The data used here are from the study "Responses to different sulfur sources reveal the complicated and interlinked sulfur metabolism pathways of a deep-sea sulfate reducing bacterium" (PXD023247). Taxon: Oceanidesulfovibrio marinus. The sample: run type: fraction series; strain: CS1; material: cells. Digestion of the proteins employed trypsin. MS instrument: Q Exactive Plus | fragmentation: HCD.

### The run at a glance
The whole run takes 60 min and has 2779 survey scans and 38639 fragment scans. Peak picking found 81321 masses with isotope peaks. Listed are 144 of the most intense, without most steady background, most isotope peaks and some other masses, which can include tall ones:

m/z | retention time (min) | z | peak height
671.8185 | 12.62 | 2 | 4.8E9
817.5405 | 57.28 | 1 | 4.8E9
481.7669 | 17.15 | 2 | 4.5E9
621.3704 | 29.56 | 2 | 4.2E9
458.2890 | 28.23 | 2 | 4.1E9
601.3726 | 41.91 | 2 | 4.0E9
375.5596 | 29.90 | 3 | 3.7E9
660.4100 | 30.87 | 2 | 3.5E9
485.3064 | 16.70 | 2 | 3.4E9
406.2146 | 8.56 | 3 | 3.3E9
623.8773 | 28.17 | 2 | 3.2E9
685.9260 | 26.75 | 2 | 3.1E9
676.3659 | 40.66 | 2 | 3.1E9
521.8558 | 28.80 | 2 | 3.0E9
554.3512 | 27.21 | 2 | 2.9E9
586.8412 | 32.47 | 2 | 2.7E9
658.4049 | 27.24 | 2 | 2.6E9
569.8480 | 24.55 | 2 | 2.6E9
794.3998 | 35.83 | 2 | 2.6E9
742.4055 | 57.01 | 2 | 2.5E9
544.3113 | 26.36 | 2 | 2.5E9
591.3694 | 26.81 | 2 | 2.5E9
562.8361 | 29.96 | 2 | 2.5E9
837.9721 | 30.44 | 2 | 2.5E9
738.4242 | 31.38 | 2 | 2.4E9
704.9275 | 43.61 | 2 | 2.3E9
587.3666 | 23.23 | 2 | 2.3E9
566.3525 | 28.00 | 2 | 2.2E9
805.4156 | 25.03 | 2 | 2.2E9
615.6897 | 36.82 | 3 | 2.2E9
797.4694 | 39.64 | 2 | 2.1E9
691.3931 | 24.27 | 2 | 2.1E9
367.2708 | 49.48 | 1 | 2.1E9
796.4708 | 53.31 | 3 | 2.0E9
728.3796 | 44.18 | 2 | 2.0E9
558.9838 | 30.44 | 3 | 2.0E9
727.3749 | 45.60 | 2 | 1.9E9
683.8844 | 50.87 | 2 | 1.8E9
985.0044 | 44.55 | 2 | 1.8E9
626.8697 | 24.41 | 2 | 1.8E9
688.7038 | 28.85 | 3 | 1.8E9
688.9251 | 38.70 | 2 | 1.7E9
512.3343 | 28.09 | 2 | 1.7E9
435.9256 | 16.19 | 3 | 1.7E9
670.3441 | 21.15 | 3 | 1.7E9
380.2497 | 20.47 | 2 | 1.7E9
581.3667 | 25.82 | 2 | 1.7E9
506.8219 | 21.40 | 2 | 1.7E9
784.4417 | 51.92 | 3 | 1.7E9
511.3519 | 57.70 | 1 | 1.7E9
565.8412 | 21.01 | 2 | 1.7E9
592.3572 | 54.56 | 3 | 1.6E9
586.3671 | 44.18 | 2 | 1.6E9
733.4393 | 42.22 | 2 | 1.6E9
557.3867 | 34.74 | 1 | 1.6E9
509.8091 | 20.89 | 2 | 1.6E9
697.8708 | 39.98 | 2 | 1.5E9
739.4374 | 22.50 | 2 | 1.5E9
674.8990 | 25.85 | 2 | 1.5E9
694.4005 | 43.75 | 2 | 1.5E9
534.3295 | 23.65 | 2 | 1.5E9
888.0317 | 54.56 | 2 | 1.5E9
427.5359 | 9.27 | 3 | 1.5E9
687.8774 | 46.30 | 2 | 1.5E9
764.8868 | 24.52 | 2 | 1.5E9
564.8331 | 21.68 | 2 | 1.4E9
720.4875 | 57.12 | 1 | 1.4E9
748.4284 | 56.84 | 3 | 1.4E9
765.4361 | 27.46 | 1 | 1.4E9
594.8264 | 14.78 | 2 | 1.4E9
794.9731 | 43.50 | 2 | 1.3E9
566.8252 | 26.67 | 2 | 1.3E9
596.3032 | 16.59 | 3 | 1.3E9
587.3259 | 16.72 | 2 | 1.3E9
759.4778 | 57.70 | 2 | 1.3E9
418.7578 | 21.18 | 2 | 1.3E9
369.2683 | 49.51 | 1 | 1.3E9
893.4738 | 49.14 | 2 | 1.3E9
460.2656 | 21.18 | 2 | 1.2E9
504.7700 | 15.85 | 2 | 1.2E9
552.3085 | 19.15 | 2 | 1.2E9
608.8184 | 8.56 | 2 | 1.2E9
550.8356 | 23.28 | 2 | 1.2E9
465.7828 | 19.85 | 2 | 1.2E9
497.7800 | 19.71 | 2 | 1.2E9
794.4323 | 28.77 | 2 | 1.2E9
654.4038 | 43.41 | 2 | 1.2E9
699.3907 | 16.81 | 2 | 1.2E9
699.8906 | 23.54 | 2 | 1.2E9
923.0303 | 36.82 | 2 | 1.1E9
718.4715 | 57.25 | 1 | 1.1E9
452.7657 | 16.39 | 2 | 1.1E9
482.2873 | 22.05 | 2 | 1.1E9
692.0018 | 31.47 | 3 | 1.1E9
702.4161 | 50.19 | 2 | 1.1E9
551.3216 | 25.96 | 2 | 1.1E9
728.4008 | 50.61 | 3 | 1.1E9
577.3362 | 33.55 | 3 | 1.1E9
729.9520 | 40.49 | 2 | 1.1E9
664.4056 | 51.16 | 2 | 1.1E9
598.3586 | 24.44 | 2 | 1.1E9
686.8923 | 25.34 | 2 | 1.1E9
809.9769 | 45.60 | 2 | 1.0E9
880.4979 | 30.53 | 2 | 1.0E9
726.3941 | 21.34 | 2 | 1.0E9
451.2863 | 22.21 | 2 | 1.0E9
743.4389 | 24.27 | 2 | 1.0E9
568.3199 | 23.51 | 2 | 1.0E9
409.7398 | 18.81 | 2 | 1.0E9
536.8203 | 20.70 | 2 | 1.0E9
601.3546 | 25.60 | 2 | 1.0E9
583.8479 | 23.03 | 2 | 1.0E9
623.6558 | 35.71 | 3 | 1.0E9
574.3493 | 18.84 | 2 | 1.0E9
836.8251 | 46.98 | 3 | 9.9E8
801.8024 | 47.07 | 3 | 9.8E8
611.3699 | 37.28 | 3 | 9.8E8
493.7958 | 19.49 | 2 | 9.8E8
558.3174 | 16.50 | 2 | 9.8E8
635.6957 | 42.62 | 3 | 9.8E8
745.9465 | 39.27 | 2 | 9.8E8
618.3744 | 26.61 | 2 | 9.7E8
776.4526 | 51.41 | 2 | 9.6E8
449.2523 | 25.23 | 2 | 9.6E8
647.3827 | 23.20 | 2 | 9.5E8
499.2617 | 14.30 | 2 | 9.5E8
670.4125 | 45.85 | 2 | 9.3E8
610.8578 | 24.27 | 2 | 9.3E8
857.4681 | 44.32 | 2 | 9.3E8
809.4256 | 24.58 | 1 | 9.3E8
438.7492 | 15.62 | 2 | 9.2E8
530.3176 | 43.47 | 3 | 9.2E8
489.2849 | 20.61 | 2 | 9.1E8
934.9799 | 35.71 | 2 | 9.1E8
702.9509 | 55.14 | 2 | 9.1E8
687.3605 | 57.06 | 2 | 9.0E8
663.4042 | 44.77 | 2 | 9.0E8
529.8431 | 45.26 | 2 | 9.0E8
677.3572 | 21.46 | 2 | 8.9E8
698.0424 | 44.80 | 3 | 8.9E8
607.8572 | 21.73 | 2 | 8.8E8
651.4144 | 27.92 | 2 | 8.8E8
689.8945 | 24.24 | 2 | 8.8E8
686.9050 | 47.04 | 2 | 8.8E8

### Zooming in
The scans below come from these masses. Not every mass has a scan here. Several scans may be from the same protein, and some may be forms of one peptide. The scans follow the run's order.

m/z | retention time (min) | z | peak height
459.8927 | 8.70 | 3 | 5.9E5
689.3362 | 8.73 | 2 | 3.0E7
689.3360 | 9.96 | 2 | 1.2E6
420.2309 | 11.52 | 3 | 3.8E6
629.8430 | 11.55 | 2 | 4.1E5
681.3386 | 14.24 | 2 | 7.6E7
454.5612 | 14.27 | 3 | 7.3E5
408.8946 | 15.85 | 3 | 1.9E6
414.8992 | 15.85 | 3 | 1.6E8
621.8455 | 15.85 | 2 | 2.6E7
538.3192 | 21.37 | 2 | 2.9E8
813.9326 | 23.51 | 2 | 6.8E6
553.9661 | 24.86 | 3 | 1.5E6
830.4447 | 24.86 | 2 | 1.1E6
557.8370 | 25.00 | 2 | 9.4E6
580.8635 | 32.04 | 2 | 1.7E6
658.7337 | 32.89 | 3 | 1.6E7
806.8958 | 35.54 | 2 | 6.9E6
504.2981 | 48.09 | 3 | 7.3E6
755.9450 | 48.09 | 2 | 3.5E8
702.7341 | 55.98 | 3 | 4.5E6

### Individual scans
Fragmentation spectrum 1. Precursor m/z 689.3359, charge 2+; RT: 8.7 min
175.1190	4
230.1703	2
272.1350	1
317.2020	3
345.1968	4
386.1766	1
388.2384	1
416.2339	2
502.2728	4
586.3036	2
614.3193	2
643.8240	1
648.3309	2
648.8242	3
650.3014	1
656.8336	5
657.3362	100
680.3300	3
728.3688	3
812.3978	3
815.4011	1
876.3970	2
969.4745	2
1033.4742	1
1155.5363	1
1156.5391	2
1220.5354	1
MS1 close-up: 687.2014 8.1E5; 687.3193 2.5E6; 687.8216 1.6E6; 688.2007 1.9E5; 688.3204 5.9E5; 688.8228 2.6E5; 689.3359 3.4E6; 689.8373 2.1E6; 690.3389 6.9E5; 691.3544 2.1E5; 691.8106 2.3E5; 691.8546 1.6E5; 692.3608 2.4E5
Peaks accounted for: 175.1190 is y1 +R | 502.2728 is y4 +VNN | 728.3688 is y6 +PE | 815.4011 is y7 +S | 1033.4742 is y9 +AM(ox) | 345.1968 is b1 +(tmt)-D | 416.2339 is b2 +A | 650.3014 is b4 +M(ox)S | 876.3970 is b6 +PE | 272.1350 is y2-NH3 | 386.1766 is y3-NH3 | 969.4745 is y9-CH4SO | 586.3036 is b4-CH4SO | 812.3978 is b6-CH4SO | 317.2020 is a1 | 388.2384 is a2 | 657.3362 is p-CH4SO++ | 680.3300 is p-H2O++ | 230.1703 is tag ion
Call: (tmt)-DAM(ox)SPEVNNR (confidence 0.99)

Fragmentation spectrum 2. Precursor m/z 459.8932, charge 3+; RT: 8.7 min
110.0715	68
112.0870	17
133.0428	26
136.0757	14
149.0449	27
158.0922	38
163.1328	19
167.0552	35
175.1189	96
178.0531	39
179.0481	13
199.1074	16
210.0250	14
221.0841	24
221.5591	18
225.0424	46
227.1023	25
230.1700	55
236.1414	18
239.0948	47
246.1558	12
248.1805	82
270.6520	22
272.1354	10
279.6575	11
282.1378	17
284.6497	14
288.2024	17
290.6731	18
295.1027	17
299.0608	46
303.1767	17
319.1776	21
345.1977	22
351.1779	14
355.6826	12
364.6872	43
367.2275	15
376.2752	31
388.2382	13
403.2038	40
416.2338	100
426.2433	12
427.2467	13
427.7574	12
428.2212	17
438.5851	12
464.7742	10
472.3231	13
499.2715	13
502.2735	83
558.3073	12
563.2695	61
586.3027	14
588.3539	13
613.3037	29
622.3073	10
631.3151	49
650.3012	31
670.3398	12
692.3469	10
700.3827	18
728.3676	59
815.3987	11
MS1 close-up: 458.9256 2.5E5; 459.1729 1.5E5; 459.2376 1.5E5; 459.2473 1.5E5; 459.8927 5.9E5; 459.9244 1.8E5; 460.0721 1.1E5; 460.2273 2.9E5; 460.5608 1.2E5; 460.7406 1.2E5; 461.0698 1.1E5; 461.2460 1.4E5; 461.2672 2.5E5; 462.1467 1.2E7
The same neutral mass as scan 1, at another charge and at about the same time. The peaks in common include scan 1's b1, b2, b4, y1, y4, y6 and y7.
Peaks accounted for: 175.1189 is y1 +R | 403.2038 is y3 +NN | 502.2735 is y4 +V | 631.3151 is y5 +E | 728.3676 is y6 +P | 364.6872 is y6++ | 815.3987 is y7 +S | 345.1977 is b1 +(tmt)-D | 416.2338 is b2 +A | 563.2695 is b3 +M(ox) | 650.3012 is b4 +S | 158.0922 is y1-NH3 | 272.1354 is y2-NH3 | 613.3037 is y5-H2O | 355.6826 is y6-H2O++ | 499.2715 is b3-CH4SO | 586.3027 is b4-CH4SO | 388.2382 is a2 | 622.3073 is a4 | 112.0870 is Imm-R-NH3 | 230.1700 is tag ion
Call: (tmt)-DAM(ox)SPEVNNR (confidence 0.99)

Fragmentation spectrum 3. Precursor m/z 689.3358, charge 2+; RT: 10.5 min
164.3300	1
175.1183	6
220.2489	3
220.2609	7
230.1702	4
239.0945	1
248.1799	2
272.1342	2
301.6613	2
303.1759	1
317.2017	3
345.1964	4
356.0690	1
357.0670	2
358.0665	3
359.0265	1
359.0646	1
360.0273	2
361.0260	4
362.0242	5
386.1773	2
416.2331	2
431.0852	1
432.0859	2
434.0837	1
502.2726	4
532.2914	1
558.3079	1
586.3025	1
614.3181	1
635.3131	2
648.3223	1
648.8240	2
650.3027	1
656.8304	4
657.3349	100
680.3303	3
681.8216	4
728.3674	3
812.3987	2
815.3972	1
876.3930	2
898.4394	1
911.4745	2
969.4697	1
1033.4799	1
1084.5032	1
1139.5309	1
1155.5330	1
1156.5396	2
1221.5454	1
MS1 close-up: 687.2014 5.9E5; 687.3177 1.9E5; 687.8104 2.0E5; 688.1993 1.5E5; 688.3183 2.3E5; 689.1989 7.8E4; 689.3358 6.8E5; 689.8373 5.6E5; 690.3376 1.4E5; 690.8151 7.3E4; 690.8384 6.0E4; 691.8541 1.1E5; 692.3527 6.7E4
Same precursor as scan 1, but 2 min later. The peaks in common include scan 1's b2, b4, b6, y1, y4, y6, y7 and y9.
Peaks accounted for: 175.1183 is y1 +R | 502.2726 is y4 +VNN | 728.3674 is y6 +PE | 815.3972 is y7 +S | 1033.4799 is y9 +AM(ox) | 345.1964 is b1 +(tmt)-D | 416.2331 is b2 +A | 650.3027 is b4 +M(ox)S | 876.3930 is b6 +PE | 272.1342 is y2-NH3 | 386.1773 is y3-NH3 | 898.4394 is y8-CH4SO | 969.4697 is y9-CH4SO | 586.3025 is b4-CH4SO | 812.3987 is b6-CH4SO | 317.2017 is a1 | 657.3349 is p-CH4SO++ | 680.3303 is p-H2O++ | 230.1702 is tag ion
Call: (tmt)-DAM(ox)SPEVNNR (confidence 0.99)

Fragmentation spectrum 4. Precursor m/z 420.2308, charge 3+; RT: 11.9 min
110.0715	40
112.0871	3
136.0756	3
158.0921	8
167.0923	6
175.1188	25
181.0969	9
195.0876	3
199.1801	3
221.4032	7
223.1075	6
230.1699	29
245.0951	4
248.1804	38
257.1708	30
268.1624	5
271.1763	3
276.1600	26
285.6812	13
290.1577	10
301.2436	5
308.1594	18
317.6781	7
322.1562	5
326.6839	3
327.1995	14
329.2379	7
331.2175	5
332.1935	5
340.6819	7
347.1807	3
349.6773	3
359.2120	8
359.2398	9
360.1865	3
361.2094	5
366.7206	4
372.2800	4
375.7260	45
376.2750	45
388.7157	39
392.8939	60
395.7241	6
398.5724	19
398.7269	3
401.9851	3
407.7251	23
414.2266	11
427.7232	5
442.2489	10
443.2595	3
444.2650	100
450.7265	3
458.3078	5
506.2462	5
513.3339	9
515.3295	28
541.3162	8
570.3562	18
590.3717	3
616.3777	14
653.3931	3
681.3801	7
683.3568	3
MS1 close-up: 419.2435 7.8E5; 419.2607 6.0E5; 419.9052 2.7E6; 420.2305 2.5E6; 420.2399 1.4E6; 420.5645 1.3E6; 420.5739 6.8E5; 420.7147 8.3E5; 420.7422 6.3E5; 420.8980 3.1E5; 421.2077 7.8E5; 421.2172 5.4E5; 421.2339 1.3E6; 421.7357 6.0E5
Peaks accounted for: 175.1188 is y1 +R | 359.2398 is y3 +AI | 458.3078 is y4 +V | 515.3295 is y5 +G | 616.3777 is y6 +T | 359.2120 is b1 +(tmt)-E | 506.2462 is b2 +M(ox) | 322.1562 is b3++ +H | 450.7265 is b6++ +TGV | 158.0921 is y1-NH3 | 271.1763 is y2-NH3 | 442.2489 is b2-CH4SO | 331.2175 is a1 | 414.2266 is p-H2O+++ | 110.0715 is Imm-H | 112.0871 is Imm-R-NH3 | 230.1699 is tag ion
Call: (tmt)-EM(ox)HTGVAIR (confidence 0.99)

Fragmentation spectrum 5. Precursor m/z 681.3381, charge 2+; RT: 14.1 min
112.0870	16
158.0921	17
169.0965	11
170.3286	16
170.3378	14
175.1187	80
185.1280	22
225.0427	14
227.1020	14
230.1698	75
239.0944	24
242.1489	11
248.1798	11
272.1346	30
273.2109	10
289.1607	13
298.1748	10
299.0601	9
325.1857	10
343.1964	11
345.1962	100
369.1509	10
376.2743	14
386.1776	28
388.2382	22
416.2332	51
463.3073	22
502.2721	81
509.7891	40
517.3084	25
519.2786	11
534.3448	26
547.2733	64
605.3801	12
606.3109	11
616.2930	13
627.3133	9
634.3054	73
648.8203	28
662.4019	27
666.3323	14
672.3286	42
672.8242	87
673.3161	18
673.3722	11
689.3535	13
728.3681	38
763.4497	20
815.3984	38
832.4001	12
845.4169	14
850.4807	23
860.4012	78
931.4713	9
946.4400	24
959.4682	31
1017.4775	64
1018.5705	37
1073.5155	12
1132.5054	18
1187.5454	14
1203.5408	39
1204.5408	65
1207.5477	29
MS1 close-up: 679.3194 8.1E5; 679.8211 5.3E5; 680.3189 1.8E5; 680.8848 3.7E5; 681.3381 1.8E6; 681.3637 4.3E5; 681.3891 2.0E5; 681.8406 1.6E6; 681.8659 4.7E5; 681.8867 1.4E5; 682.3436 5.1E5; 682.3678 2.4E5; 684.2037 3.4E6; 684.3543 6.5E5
Compared with scan 3, the neutral mass is about 16.00 Da lighter. The peaks in common include that scan's b1, b2, y1, y4, y6 and y7. Moved by the same mass: scan 3's b4 to 634.3054, b6 to 860.4012, y9 to 1017.4775.
Peaks accounted for: 175.1187 is y1 +R | 289.1607 is y2 +N | 502.2721 is y4 +VN | 728.3681 is y6 +PE | 815.3984 is y7 +S | 946.4400 is y8 +M | 1017.4775 is y9 +A | 345.1962 is b1 +(tmt)-D | 416.2332 is b2 +A | 547.2733 is b3 +M | 634.3054 is b4 +S | 860.4012 is b6 +PE | 959.4682 is b7 +V | 1073.5155 is b8 +N | 1187.5454 is b9 +N | 158.0921 is y1-NH3 | 272.1346 is y2-NH3 | 386.1776 is y3-NH3 | 616.2930 is b4-H2O | 388.2382 is a2 | 519.2786 is a3 | 606.3109 is a4 | 832.4001 is a6 | 931.4713 is a7 | 672.3286 is p-H2O++ | 672.8242 is p-NH3++ | 227.1020 is PE internal | 112.0870 is Imm-R-NH3 | 230.1698 is tag ion
Call: (tmt)-DAMSPEVNNR (confidence 0.99)

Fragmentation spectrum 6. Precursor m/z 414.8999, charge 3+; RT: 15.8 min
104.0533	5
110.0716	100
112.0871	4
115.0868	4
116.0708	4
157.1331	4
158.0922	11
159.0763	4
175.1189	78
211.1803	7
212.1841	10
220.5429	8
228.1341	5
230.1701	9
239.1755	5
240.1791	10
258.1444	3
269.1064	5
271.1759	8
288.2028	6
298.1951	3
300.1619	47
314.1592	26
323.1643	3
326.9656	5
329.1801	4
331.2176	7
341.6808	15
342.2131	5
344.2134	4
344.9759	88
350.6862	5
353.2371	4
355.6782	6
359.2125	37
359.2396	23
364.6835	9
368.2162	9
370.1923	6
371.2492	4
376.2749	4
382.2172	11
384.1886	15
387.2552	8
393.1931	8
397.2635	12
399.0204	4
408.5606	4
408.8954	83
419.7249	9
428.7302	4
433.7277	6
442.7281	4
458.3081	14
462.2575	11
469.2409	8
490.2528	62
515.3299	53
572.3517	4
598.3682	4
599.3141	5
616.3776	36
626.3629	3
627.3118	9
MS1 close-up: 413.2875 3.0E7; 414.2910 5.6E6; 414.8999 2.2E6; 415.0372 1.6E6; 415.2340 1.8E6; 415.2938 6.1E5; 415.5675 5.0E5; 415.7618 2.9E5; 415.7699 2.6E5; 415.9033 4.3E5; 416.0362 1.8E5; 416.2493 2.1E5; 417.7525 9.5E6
Compared with scan 4, this peptide measures about 15.99 Da lighter. The peaks in common include that scan's b1, y1, y3, y4, y5 and y6. Moved by the same mass, divided by the ion's charge: scan 4's b2 to 490.2528, b3++ to 314.1592, b6++ to 442.7281.
Peaks accounted for: 175.1189 is y1 +R | 288.2028 is y2 +I | 359.2396 is y3 +A | 458.3081 is y4 +V | 515.3299 is y5 +G | 616.3776 is y6 +T | 359.2125 is b1 +(tmt)-E | 490.2528 is b2 +M | 627.3118 is b3 +H | 314.1592 is b3++ | 364.6835 is b4++ +T | 393.1931 is b5++ +G | 442.7281 is b6++ +V | 158.0922 is y1-NH3 | 271.1759 is y2-NH3 | 342.2131 is y3-NH3 | 598.3682 is y6-H2O | 368.2162 is y7-H2O++ | 355.6782 is b4-H2O++ | 384.1886 is b5-H2O++ | 433.7277 is b6-H2O++ | 469.2409 is b7-H2O++ | 331.2176 is a1 | 462.2575 is a2 | 599.3141 is a3 | 408.8954 is p-H2O+++ | 159.0763 is TG internal | 228.1341 is GVA internal | 258.1444 is TGV internal | 269.1064 is MH internal | 329.1801 is TGVA internal | 104.0533 is Imm-M | 110.0716 is Imm-H | 112.0871 is Imm-R-NH3 | 230.1701 is tag ion
Call: (tmt)-EMHTGVAIR (confidence 0.99)

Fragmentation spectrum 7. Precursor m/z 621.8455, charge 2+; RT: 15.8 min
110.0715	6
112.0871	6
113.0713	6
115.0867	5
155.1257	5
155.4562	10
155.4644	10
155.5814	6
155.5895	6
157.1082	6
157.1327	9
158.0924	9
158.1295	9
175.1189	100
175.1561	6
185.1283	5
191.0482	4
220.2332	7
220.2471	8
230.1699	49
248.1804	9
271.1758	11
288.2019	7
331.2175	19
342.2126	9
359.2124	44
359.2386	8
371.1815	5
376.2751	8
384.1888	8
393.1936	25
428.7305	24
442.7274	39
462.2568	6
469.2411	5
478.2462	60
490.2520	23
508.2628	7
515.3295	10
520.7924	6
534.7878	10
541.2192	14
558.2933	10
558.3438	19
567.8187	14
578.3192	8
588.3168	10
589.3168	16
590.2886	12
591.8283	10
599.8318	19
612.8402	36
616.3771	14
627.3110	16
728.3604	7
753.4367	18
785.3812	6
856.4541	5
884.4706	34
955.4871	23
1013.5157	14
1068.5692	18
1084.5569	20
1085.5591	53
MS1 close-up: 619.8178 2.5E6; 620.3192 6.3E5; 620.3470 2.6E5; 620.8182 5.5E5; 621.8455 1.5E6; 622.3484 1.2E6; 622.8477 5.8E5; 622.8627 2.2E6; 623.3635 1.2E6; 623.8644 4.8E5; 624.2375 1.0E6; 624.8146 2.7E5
The same neutral mass as scan 6, in a different charge state and at about the same time. The peaks in common include that scan's b3, b5++, b6++, y1, y2, y3, y5 and y6.
Peaks accounted for: 175.1189 is y1 +R | 288.2019 is y2 +I | 359.2386 is y3 +A | 515.3295 is y5 +GV | 616.3771 is y6 +T | 753.4367 is y7 +H | 884.4706 is y8 +M | 359.2124 is b1 +(tmt)-E | 490.2520 is b2 +M | 627.3110 is b3 +H | 728.3604 is b4 +T | 785.3812 is b5 +G | 393.1936 is b5++ | 442.7274 is b6++ +V | 955.4871 is b7 +A | 478.2462 is b7++ | 1068.5692 is b8 +I | 534.7878 is b8++ | 157.1082 is y1-H2O | 158.0924 is y1-NH3 | 271.1758 is y2-NH3 | 342.2126 is y3-NH3 | 384.1888 is b5-H2O++ | 469.2411 is b7-H2O++ | 331.2175 is a1 | 462.2568 is a2 | 612.8402 is p-H2O++ | 157.1327 is AI-CO internal | 185.1283 is AI internal | 110.0715 is Imm-H | 112.0871 is Imm-R-NH3 | 230.1699 is tag ion
Call: (tmt)-EMHTGVAIR (confidence 0.99)

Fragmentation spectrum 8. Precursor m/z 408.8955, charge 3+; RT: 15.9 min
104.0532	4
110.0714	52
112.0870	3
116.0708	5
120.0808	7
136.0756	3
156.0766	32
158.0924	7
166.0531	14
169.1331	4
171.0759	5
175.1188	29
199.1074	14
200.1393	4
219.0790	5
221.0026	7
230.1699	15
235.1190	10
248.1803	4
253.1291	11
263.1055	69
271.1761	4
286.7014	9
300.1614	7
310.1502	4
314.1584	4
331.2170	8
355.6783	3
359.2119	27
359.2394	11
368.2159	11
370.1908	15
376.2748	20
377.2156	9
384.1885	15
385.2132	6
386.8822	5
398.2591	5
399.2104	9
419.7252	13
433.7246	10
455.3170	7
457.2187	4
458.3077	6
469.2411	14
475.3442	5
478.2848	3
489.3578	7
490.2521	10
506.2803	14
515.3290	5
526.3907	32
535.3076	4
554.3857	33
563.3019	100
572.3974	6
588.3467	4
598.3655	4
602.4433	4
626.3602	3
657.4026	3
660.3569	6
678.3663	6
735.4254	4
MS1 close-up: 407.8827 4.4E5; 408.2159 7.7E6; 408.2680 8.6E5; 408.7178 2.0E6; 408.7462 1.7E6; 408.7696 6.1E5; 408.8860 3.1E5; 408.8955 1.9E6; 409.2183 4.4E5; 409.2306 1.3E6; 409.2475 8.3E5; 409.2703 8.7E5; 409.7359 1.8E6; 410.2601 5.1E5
Against scan 7, this peptide measures about 18.01 Da lighter. Shared peaks include that scan's b1, b2, y1, y3 and y5. Moved by the same mass, divided by the ion's charge: scan 7's b5++ to 384.1885, b6++ to 433.7246, b7++ to 469.2411, y6 to 598.3655, y7 to 735.4254.
Peaks accounted for: 175.1188 is y1 +R | 359.2394 is y3 +AI | 458.3077 is y4 +V | 515.3290 is y5 +G | 598.3655 is y6 +T(-h2o) | 735.4254 is y7 +H | 368.2159 is y7++ | 359.2119 is b1 +(tmt)-E | 490.2521 is b2 +M | 314.1584 is b3++ +H | 355.6783 is b4++ +T(-h2o) | 384.1885 is b5++ +G | 433.7246 is b6++ +V | 469.2411 is b7++ +A | 158.0924 is y1-NH3 | 271.1761 is y2-NH3 | 331.2170 is a1 | 104.0532 is Imm-M | 110.0714 is Imm-H | 112.0870 is Imm-R-NH3 | 230.1699 is tag ion
Call: (tmt)-EMHT(-h2o)GVAIR (confidence 0.90)

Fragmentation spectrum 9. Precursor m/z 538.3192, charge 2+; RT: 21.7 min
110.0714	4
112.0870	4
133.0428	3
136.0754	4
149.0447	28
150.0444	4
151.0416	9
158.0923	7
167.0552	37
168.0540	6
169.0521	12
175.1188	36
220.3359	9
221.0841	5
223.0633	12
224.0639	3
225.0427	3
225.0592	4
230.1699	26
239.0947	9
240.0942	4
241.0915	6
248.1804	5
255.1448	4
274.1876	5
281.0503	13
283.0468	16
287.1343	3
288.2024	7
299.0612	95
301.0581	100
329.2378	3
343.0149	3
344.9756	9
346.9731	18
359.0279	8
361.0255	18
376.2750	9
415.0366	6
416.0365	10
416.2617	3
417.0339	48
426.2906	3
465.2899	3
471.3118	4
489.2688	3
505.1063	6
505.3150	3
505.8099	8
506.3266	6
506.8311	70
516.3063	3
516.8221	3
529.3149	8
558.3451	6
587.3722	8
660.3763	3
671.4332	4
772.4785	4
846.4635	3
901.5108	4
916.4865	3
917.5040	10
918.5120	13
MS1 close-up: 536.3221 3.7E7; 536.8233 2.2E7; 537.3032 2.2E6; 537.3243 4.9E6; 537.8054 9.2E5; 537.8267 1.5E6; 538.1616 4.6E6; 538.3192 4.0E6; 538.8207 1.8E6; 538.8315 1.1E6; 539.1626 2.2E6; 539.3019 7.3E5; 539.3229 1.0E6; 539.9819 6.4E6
Peaks accounted for: 175.1188 is y1 +R | 471.3118 is b3 +(tmt)-GAI | 558.3451 is b4 +S | 671.4332 is b5 +I | 772.4785 is b6 +T | 901.5108 is b7 +E | 158.0923 is y1-NH3 | 287.1343 is y2-NH3 | 529.3149 is p-H2O++ | 112.0870 is Imm-R-NH3 | 230.1699 is tag ion
Call: (tmt)-GAISITER (confidence 0.90)

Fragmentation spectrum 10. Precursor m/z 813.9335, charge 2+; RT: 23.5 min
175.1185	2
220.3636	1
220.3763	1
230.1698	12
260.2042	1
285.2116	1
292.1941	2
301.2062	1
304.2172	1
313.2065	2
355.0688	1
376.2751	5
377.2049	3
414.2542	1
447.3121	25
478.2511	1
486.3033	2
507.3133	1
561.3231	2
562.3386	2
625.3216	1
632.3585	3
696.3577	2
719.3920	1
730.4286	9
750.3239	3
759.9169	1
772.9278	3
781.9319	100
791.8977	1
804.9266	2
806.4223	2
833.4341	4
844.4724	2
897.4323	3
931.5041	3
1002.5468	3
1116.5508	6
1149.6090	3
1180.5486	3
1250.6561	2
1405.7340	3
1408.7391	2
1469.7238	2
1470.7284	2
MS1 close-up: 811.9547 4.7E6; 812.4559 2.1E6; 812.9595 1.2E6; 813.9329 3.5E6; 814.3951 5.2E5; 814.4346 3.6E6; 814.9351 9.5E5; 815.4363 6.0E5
Peaks accounted for: 376.2751 is y1 +K(tmt) | 447.3121 is y2 +A | 562.3386 is y3 +D | 730.4286 is y5 +PA | 844.4724 is y6 +N | 931.5041 is y7 +S | 1002.5468 is y8 +A | 1149.6090 is y9 +F | 1250.6561 is y10 +T | 377.2049 is b1 +(tmt)-M(ox) | 478.2511 is b2 +T | 625.3216 is b3 +F | 696.3577 is b4 +A | 897.4323 is b6 +SN | 1180.5486 is b9 +PAD | 414.2542 is b2-CH4SO | 561.3231 is b3-CH4SO | 632.3585 is b4-CH4SO | 719.3920 is b5-CH4SO | 833.4341 is b6-CH4SO | 1116.5508 is b9-CH4SO | 781.9319 is p-CH4SO++ | 804.9266 is p-H2O++ | 230.1698 is tag ion
Call: (tmt)-M(ox)TFASNPADAK(tmt) (confidence 0.99)

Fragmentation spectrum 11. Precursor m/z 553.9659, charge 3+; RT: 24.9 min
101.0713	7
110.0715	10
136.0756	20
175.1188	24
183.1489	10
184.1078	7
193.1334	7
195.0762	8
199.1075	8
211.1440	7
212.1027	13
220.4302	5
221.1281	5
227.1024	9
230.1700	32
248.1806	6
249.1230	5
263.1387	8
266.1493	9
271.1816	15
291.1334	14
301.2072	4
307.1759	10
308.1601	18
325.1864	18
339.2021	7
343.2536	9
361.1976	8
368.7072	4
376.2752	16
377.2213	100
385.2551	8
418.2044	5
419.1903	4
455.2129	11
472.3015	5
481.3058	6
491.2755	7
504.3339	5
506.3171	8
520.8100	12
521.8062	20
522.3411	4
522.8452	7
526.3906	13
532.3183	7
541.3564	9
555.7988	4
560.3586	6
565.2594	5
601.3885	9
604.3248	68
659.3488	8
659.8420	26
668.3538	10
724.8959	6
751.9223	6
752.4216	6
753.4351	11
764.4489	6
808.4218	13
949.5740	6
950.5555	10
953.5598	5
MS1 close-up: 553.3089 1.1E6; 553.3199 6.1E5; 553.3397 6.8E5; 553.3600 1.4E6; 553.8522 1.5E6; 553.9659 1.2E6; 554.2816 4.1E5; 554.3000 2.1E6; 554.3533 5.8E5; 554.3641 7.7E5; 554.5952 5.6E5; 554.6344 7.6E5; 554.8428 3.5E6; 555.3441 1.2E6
Peaks accounted for: 175.1188 is y1 +R | 385.2551 is y3 +PI | 193.1334 is y3++ | 541.3564 is y4 +R | 271.1816 is y4++ | 753.4351 is y6 +PD | 377.2213 is y6++ | 491.2755 is y8++ +ID | 555.7988 is y9++ +E | 604.3248 is y10++ +P | 668.3538 is y11++ +Q | 724.8959 is y12++ +L | 212.1027 is b2 +NP | 325.1864 is b3 +L | 368.7072 is y6-NH3++ | 659.3488 is y11-H2O++ | 659.8420 is y11-NH3++ | 195.0762 is b2-NH3 | 307.1759 is b3-H2O | 308.1601 is b3-NH3 | 184.1078 is a2 | 183.1489 is PL-CO internal | 199.1075 is PE-CO internal | 211.1440 is PL internal | 227.1024 is PE internal | 339.2021 is PLQ internal | 455.2129 is PEID internal | 101.0713 is Imm-Q
Call: NPLQPEIDPDRPIR (confidence 0.99)

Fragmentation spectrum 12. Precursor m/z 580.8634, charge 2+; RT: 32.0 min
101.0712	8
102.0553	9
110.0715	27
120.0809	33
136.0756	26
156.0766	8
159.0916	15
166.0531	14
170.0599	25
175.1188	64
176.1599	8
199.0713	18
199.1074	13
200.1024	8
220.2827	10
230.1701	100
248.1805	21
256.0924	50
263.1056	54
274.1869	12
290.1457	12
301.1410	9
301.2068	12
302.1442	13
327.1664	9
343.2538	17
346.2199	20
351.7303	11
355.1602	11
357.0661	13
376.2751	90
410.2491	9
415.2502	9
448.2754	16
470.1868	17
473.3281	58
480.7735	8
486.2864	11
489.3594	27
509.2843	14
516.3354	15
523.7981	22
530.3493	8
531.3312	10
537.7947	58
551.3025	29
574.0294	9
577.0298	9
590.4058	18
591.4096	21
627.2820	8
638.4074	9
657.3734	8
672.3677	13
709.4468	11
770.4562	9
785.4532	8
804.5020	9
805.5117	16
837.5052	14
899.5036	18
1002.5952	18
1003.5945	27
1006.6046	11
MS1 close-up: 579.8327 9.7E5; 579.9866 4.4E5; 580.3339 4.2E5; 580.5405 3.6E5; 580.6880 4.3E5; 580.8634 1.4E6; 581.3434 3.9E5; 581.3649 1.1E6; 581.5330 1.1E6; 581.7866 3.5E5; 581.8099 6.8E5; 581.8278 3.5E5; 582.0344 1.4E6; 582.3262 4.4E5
Peaks accounted for: 376.2751 is y1 +K(tmt) | 489.3594 is y2 +I | 415.2502 is b3 +(tmt)-GGA | 486.2864 is b4 +A | 672.3677 is b5 +W | 785.4532 is b6 +I | 159.0916 is Imm-W | 230.1701 is tag ion
Call: (tmt)-GGAAWIK(tmt) (confidence 0.90)

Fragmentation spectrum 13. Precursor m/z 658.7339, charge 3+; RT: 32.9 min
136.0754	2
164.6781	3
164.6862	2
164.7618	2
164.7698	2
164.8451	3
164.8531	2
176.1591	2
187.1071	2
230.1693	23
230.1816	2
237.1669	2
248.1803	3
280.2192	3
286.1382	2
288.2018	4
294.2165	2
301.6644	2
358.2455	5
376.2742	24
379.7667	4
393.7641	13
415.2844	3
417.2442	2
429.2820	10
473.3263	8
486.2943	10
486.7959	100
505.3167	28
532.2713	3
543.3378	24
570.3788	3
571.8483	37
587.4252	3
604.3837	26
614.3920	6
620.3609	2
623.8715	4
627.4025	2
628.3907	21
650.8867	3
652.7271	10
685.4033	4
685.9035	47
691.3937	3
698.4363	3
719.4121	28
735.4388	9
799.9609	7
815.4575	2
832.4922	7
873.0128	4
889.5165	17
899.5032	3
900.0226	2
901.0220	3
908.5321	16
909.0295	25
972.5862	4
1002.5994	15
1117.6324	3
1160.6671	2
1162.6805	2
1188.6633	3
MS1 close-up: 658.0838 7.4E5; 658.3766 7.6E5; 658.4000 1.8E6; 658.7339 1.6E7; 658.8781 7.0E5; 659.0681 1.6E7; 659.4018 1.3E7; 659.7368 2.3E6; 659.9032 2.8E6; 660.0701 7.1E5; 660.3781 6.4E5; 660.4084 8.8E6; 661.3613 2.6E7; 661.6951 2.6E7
Peaks accounted for: 376.2742 is y1 +K(tmt) | 505.3167 is y2 +E | 604.3837 is y3 +V | 719.4121 is y4 +D | 832.4922 is y5 +L | 889.5165 is y6 +G | 1002.5994 is y7 +L | 1117.6324 is y8 +D | 1188.6633 is y9 +A | 587.4252 is b1 +(tmt)-K(tmt) | 294.2165 is b1++ | 358.2455 is b2++ +Q | 393.7641 is b3++ +A | 429.2820 is b4++ +A | 972.5862 is b5 +D | 486.7959 is b5++ | 543.3378 is b6++ +L | 571.8483 is b7++ +G | 628.3907 is b8++ +L | 685.9035 is b9++ +D | 735.4388 is b10++ +V | 799.9609 is b11++ +E | 652.7271 is p-H2O+++ | 286.1382 is DLG internal | 230.1693 is tag ion
Call: (tmt)-K(tmt)QAADLGLDVEK(tmt) (confidence 0.99)
Likely co-fragmented peptide: (tmt)-GGIIVDDELR (2+), giving 288.2018 is y2 | 417.2442 is y3 | 532.2713 is y4 | 570.3788 is b4 | 899.5032 is b7

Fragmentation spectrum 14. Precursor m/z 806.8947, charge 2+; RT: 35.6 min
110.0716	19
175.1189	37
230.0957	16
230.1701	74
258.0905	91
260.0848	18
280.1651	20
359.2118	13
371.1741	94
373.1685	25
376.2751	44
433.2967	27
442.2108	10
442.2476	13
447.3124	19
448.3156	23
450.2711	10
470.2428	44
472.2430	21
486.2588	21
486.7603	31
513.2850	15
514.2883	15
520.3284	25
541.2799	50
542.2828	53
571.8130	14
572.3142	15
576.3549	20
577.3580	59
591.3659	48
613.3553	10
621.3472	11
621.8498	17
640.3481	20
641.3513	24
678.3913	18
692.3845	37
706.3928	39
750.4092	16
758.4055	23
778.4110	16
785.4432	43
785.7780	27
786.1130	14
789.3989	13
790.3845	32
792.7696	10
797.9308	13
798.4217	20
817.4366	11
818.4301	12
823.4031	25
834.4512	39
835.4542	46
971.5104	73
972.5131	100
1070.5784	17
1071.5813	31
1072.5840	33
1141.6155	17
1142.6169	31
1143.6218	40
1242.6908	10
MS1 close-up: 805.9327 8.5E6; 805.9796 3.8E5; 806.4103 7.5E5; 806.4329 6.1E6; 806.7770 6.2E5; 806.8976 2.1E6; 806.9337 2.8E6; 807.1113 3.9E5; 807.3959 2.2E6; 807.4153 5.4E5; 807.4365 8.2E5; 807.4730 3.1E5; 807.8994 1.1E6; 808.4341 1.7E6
Peaks accounted for: 175.1189 is y1 +R | 790.3845 is y6 | 359.2118 is b1 +(tmt)-E | 823.4031 is b5 | 230.1701 is tag ion
Call: (tmt)-ESVYDLSWNDR (confidence 0.90)

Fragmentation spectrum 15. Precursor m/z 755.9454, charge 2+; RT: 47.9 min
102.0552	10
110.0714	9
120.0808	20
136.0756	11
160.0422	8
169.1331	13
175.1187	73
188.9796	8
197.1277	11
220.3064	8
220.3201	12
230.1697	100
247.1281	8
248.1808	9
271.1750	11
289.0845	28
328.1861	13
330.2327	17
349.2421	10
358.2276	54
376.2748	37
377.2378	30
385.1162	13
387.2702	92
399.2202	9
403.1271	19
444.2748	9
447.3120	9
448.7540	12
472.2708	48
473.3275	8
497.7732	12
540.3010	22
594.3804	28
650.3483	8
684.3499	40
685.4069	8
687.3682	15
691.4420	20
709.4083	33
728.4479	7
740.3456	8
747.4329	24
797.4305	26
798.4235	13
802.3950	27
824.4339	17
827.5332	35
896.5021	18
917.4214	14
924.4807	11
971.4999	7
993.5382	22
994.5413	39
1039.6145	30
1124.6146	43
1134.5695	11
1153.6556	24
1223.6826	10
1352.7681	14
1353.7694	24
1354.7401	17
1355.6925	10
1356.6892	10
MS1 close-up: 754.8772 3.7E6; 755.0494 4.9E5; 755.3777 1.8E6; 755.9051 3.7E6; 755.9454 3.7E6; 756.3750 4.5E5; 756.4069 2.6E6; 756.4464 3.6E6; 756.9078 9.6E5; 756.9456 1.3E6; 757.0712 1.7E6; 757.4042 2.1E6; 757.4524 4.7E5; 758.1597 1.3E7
Peaks accounted for: 175.1187 is y1 +R | 387.2702 is y3 +VL | 827.5332 is y7 | 1039.6145 is y9 +PD | 1153.6556 is y10 +N | 358.2276 is b1 +(tmt)-Q | 472.2708 is b2 +N | 684.3499 is b4 +PD | 797.4305 is b5 +I | 896.5021 is b6 +V | 1124.6146 is b8 +LD | 1223.6826 is b9 +V | 271.1750 is y2-NH3 | 330.2327 is a1 | 444.2748 is a2 | 747.4329 is p-NH3++ | 328.1861 is DIV internal | 230.1697 is tag ion
Call: (tmt)-QNPDIVLDVLR (confidence 0.99)

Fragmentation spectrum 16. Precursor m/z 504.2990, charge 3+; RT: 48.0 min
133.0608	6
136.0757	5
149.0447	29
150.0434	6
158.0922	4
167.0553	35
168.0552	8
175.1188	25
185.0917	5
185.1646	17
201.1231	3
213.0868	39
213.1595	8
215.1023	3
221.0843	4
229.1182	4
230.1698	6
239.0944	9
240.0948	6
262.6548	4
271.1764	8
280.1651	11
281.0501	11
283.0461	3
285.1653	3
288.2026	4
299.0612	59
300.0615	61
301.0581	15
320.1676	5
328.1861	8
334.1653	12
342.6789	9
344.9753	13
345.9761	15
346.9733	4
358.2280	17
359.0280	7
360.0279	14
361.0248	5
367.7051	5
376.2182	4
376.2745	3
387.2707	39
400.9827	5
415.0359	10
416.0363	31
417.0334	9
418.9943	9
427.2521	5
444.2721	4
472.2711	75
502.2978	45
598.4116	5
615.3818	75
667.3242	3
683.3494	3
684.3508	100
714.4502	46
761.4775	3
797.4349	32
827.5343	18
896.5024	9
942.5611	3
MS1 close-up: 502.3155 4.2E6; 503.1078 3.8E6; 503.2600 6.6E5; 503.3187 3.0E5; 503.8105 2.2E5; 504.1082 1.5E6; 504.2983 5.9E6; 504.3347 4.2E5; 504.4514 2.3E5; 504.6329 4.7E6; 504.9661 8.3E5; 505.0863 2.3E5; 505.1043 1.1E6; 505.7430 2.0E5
The same neutral mass as scan 15, at another charge and at about the same time. The peaks in common include that scan's b1, b2, b4, b5, b6, y1, y3 and y7.
Peaks accounted for: 175.1188 is y1 +R | 288.2026 is y2 +L | 387.2707 is y3 +V | 502.2978 is y4 +D | 615.3818 is y5 +L | 714.4502 is y6 +V | 827.5343 is y7 +I | 942.5611 is y8 +D | 358.2280 is b1 +(tmt)-Q | 472.2711 is b2 +N | 684.3508 is b4 +PD | 797.4349 is b5 +I | 896.5024 is b6 +V | 158.0922 is y1-NH3 | 271.1764 is y2-NH3 | 667.3242 is b4-NH3 | 444.2721 is a2 | 185.0917 is PD-CO internal | 185.1646 is IV-CO internal | 201.1231 is DI-CO internal | 213.0868 is PD internal | 213.1595 is IV internal | 215.1023 is DV internal | 229.1182 is DI internal | 328.1861 is DIV internal | 427.2521 is VLDV internal | 230.1698 is tag ion
Call: (tmt)-QNPDIVLDVLR (confidence 0.99)

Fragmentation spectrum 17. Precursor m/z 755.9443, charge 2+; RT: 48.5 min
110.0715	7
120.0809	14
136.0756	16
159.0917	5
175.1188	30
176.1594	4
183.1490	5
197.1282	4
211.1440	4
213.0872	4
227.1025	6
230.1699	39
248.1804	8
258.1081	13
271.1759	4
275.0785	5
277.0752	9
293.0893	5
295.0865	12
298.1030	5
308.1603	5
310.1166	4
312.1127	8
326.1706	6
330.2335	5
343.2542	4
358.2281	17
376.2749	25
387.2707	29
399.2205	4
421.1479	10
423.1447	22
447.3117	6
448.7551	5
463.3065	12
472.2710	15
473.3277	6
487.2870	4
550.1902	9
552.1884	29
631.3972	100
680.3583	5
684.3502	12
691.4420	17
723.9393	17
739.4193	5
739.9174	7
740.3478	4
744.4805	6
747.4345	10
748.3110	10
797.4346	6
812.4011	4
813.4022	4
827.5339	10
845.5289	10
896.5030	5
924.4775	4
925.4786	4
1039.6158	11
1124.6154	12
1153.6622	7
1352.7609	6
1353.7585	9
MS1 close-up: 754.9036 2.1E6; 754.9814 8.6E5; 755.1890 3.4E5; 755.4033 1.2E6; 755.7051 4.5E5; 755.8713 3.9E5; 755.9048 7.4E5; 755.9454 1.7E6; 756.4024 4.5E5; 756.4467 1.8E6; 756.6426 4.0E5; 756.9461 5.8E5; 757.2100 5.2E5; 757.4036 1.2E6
The same neutral mass as scan 16, in a different charge state and at about the same time. Shared peaks include scan 16's b1, b2, b4, b5, b6, y1, y3 and y7.
Peaks accounted for: 175.1188 is y1 +R | 387.2707 is y3 +VL | 827.5339 is y7 | 1039.6158 is y9 +PD | 1153.6622 is y10 +N | 358.2281 is b1 +(tmt)-Q | 472.2710 is b2 +N | 684.3502 is b4 +PD | 797.4346 is b5 +I | 896.5030 is b6 +V | 1124.6154 is b8 +LD | 271.1759 is y2-NH3 | 330.2335 is a1 | 747.4345 is p-NH3++ | 326.1706 is PDI internal | 230.1699 is tag ion
Call: (tmt)-QNPDIVLDVLR (confidence 0.99)

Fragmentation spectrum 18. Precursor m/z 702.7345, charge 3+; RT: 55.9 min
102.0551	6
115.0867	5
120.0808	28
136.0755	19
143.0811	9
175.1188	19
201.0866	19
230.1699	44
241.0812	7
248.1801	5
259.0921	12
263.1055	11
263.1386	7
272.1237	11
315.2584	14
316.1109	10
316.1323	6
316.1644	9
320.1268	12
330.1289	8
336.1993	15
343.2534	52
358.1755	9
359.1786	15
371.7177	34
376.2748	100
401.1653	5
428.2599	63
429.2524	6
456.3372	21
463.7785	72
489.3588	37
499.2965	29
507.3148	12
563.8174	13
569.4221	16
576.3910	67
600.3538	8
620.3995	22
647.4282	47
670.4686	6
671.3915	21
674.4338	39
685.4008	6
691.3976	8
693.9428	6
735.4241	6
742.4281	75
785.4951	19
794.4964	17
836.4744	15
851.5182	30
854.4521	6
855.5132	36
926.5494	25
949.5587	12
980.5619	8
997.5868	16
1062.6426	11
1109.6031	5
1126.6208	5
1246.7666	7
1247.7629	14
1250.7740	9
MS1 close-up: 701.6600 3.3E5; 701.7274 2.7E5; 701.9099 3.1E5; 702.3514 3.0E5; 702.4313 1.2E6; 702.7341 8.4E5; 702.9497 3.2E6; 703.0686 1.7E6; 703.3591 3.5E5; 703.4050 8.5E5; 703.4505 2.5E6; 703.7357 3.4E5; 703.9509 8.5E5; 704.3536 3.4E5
Peaks accounted for: 376.2748 is y1 +K(tmt) | 489.3588 is y2 +L | 576.3910 is y3 +S | 647.4282 is y4 +A | 794.4964 is y5 +F | 851.5182 is y6 +G | 980.5619 is y7 +E | 1109.6031 is y8 +E | 600.3538 is b4 | 671.3915 is b5 +A | 742.4281 is b6 +A | 855.5132 is b7 +I | 926.5494 is b8 +A | 997.5868 is b9 +A | 1126.6208 is b10 +E | 115.0867 is AA-CO internal | 143.0811 is AA internal | 201.0866 is AE internal | 241.0812 is EE-H2O internal | 259.0921 is EE internal | 272.1237 is AAE internal | 316.1109 is EEG internal | 330.1289 is AEE internal | 401.1653 is AAEE internal | 102.0551 is Imm-E | 120.0808 is Imm-F | 230.1699 is tag ion
Call: (tmt)-GAELAAIAAEEGFASLK(tmt) (confidence 0.99)

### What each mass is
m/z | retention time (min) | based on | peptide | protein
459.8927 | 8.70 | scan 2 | (tmt)-DAM(ox)SPEVNNR | Disulfide bond formation protein DsbA (A0ABX6NGT6)
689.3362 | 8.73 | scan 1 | (tmt)-DAM(ox)SPEVNNR | Disulfide bond formation protein DsbA (A0ABX6NGT6)
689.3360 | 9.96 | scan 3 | (tmt)-DAM(ox)SPEVNNR | Disulfide bond formation protein DsbA (A0ABX6NGT6)
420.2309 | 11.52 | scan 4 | (tmt)-EM(ox)HTGVAIR | Alpha-ketoacid dehydrogenase subunit beta (A0ABX6NJT4)
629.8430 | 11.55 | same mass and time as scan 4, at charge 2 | (tmt)-EM(ox)HTGVAIR | Alpha-ketoacid dehydrogenase subunit beta (A0ABX6NJT4)
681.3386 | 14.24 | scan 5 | (tmt)-DAMSPEVNNR | Disulfide bond formation protein DsbA (A0ABX6NGT6)
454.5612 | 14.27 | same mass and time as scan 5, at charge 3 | (tmt)-DAMSPEVNNR | Disulfide bond formation protein DsbA (A0ABX6NGT6)
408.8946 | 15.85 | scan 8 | (tmt)-EMHT(-h2o)GVAIR | Alpha-ketoacid dehydrogenase subunit beta (A0ABX6NJT4)
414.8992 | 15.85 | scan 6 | (tmt)-EMHTGVAIR | Alpha-ketoacid dehydrogenase subunit beta (A0ABX6NJT4)
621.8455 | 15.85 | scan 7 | (tmt)-EMHTGVAIR | Alpha-ketoacid dehydrogenase subunit beta (A0ABX6NJT4)
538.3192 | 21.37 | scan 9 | (tmt)-GAISITER | glyQ
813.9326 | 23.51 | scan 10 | (tmt)-M(ox)TFASNPADAK(tmt) | Alpha-ketoacid dehydrogenase subunit beta (A0ABX6NJT4)
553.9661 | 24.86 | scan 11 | NPLQPEIDPDRPIR | Disulfide bond formation protein DsbA (A0ABX6NGT6)
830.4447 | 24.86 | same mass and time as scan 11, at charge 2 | NPLQPEIDPDRPIR | Disulfide bond formation protein DsbA (A0ABX6NGT6)
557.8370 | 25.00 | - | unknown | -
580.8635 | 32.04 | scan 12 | (tmt)-GGAAWIK(tmt) | Disulfide bond formation protein DsbA (A0ABX6NGT6)
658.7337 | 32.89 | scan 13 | (tmt)-K(tmt)QAADLGLDVEK(tmt) | Disulfide bond formation protein DsbA (A0ABX6NGT6)
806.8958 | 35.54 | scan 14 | (tmt)-ESVYDLSWNDR | glyQ
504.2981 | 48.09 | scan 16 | (tmt)-QNPDIVLDVLR | Disulfide bond formation protein DsbA (A0ABX6NGT6)
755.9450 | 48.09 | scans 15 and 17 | (tmt)-QNPDIVLDVLR | Disulfide bond formation protein DsbA (A0ABX6NGT6)
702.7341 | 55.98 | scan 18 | (tmt)-GAELAAIAAEEGFASLK(tmt) | Alpha-ketoacid dehydrogenase subunit beta (A0ABX6NJT4)

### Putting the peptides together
- Scans 1, 2, 3, 5, 11, 12, 13, 15, 16 and 17: 5 peptides of Disulfide bond formation protein DsbA (E8L03_08500, A0ABX6NGT6). These scans cover residues 42-52, 84-97, 185-203 and 207-216 of its 287 residues.
- Scans 4, 6, 7, 8, 10 and 18: 3 peptides of Alpha-ketoacid dehydrogenase subunit beta (E8L03_18795, A0ABX6NJT4). These scans cover residues 3-11, 146-156 and 270-286 of its 324 residues.
- Scans 9 and 14: 2 peptides of Glycine--tRNA ligase alpha subunit (glyQ, A0ABX6ND82). These scans cover residues 172-182 and 250-257 of its 293 residues.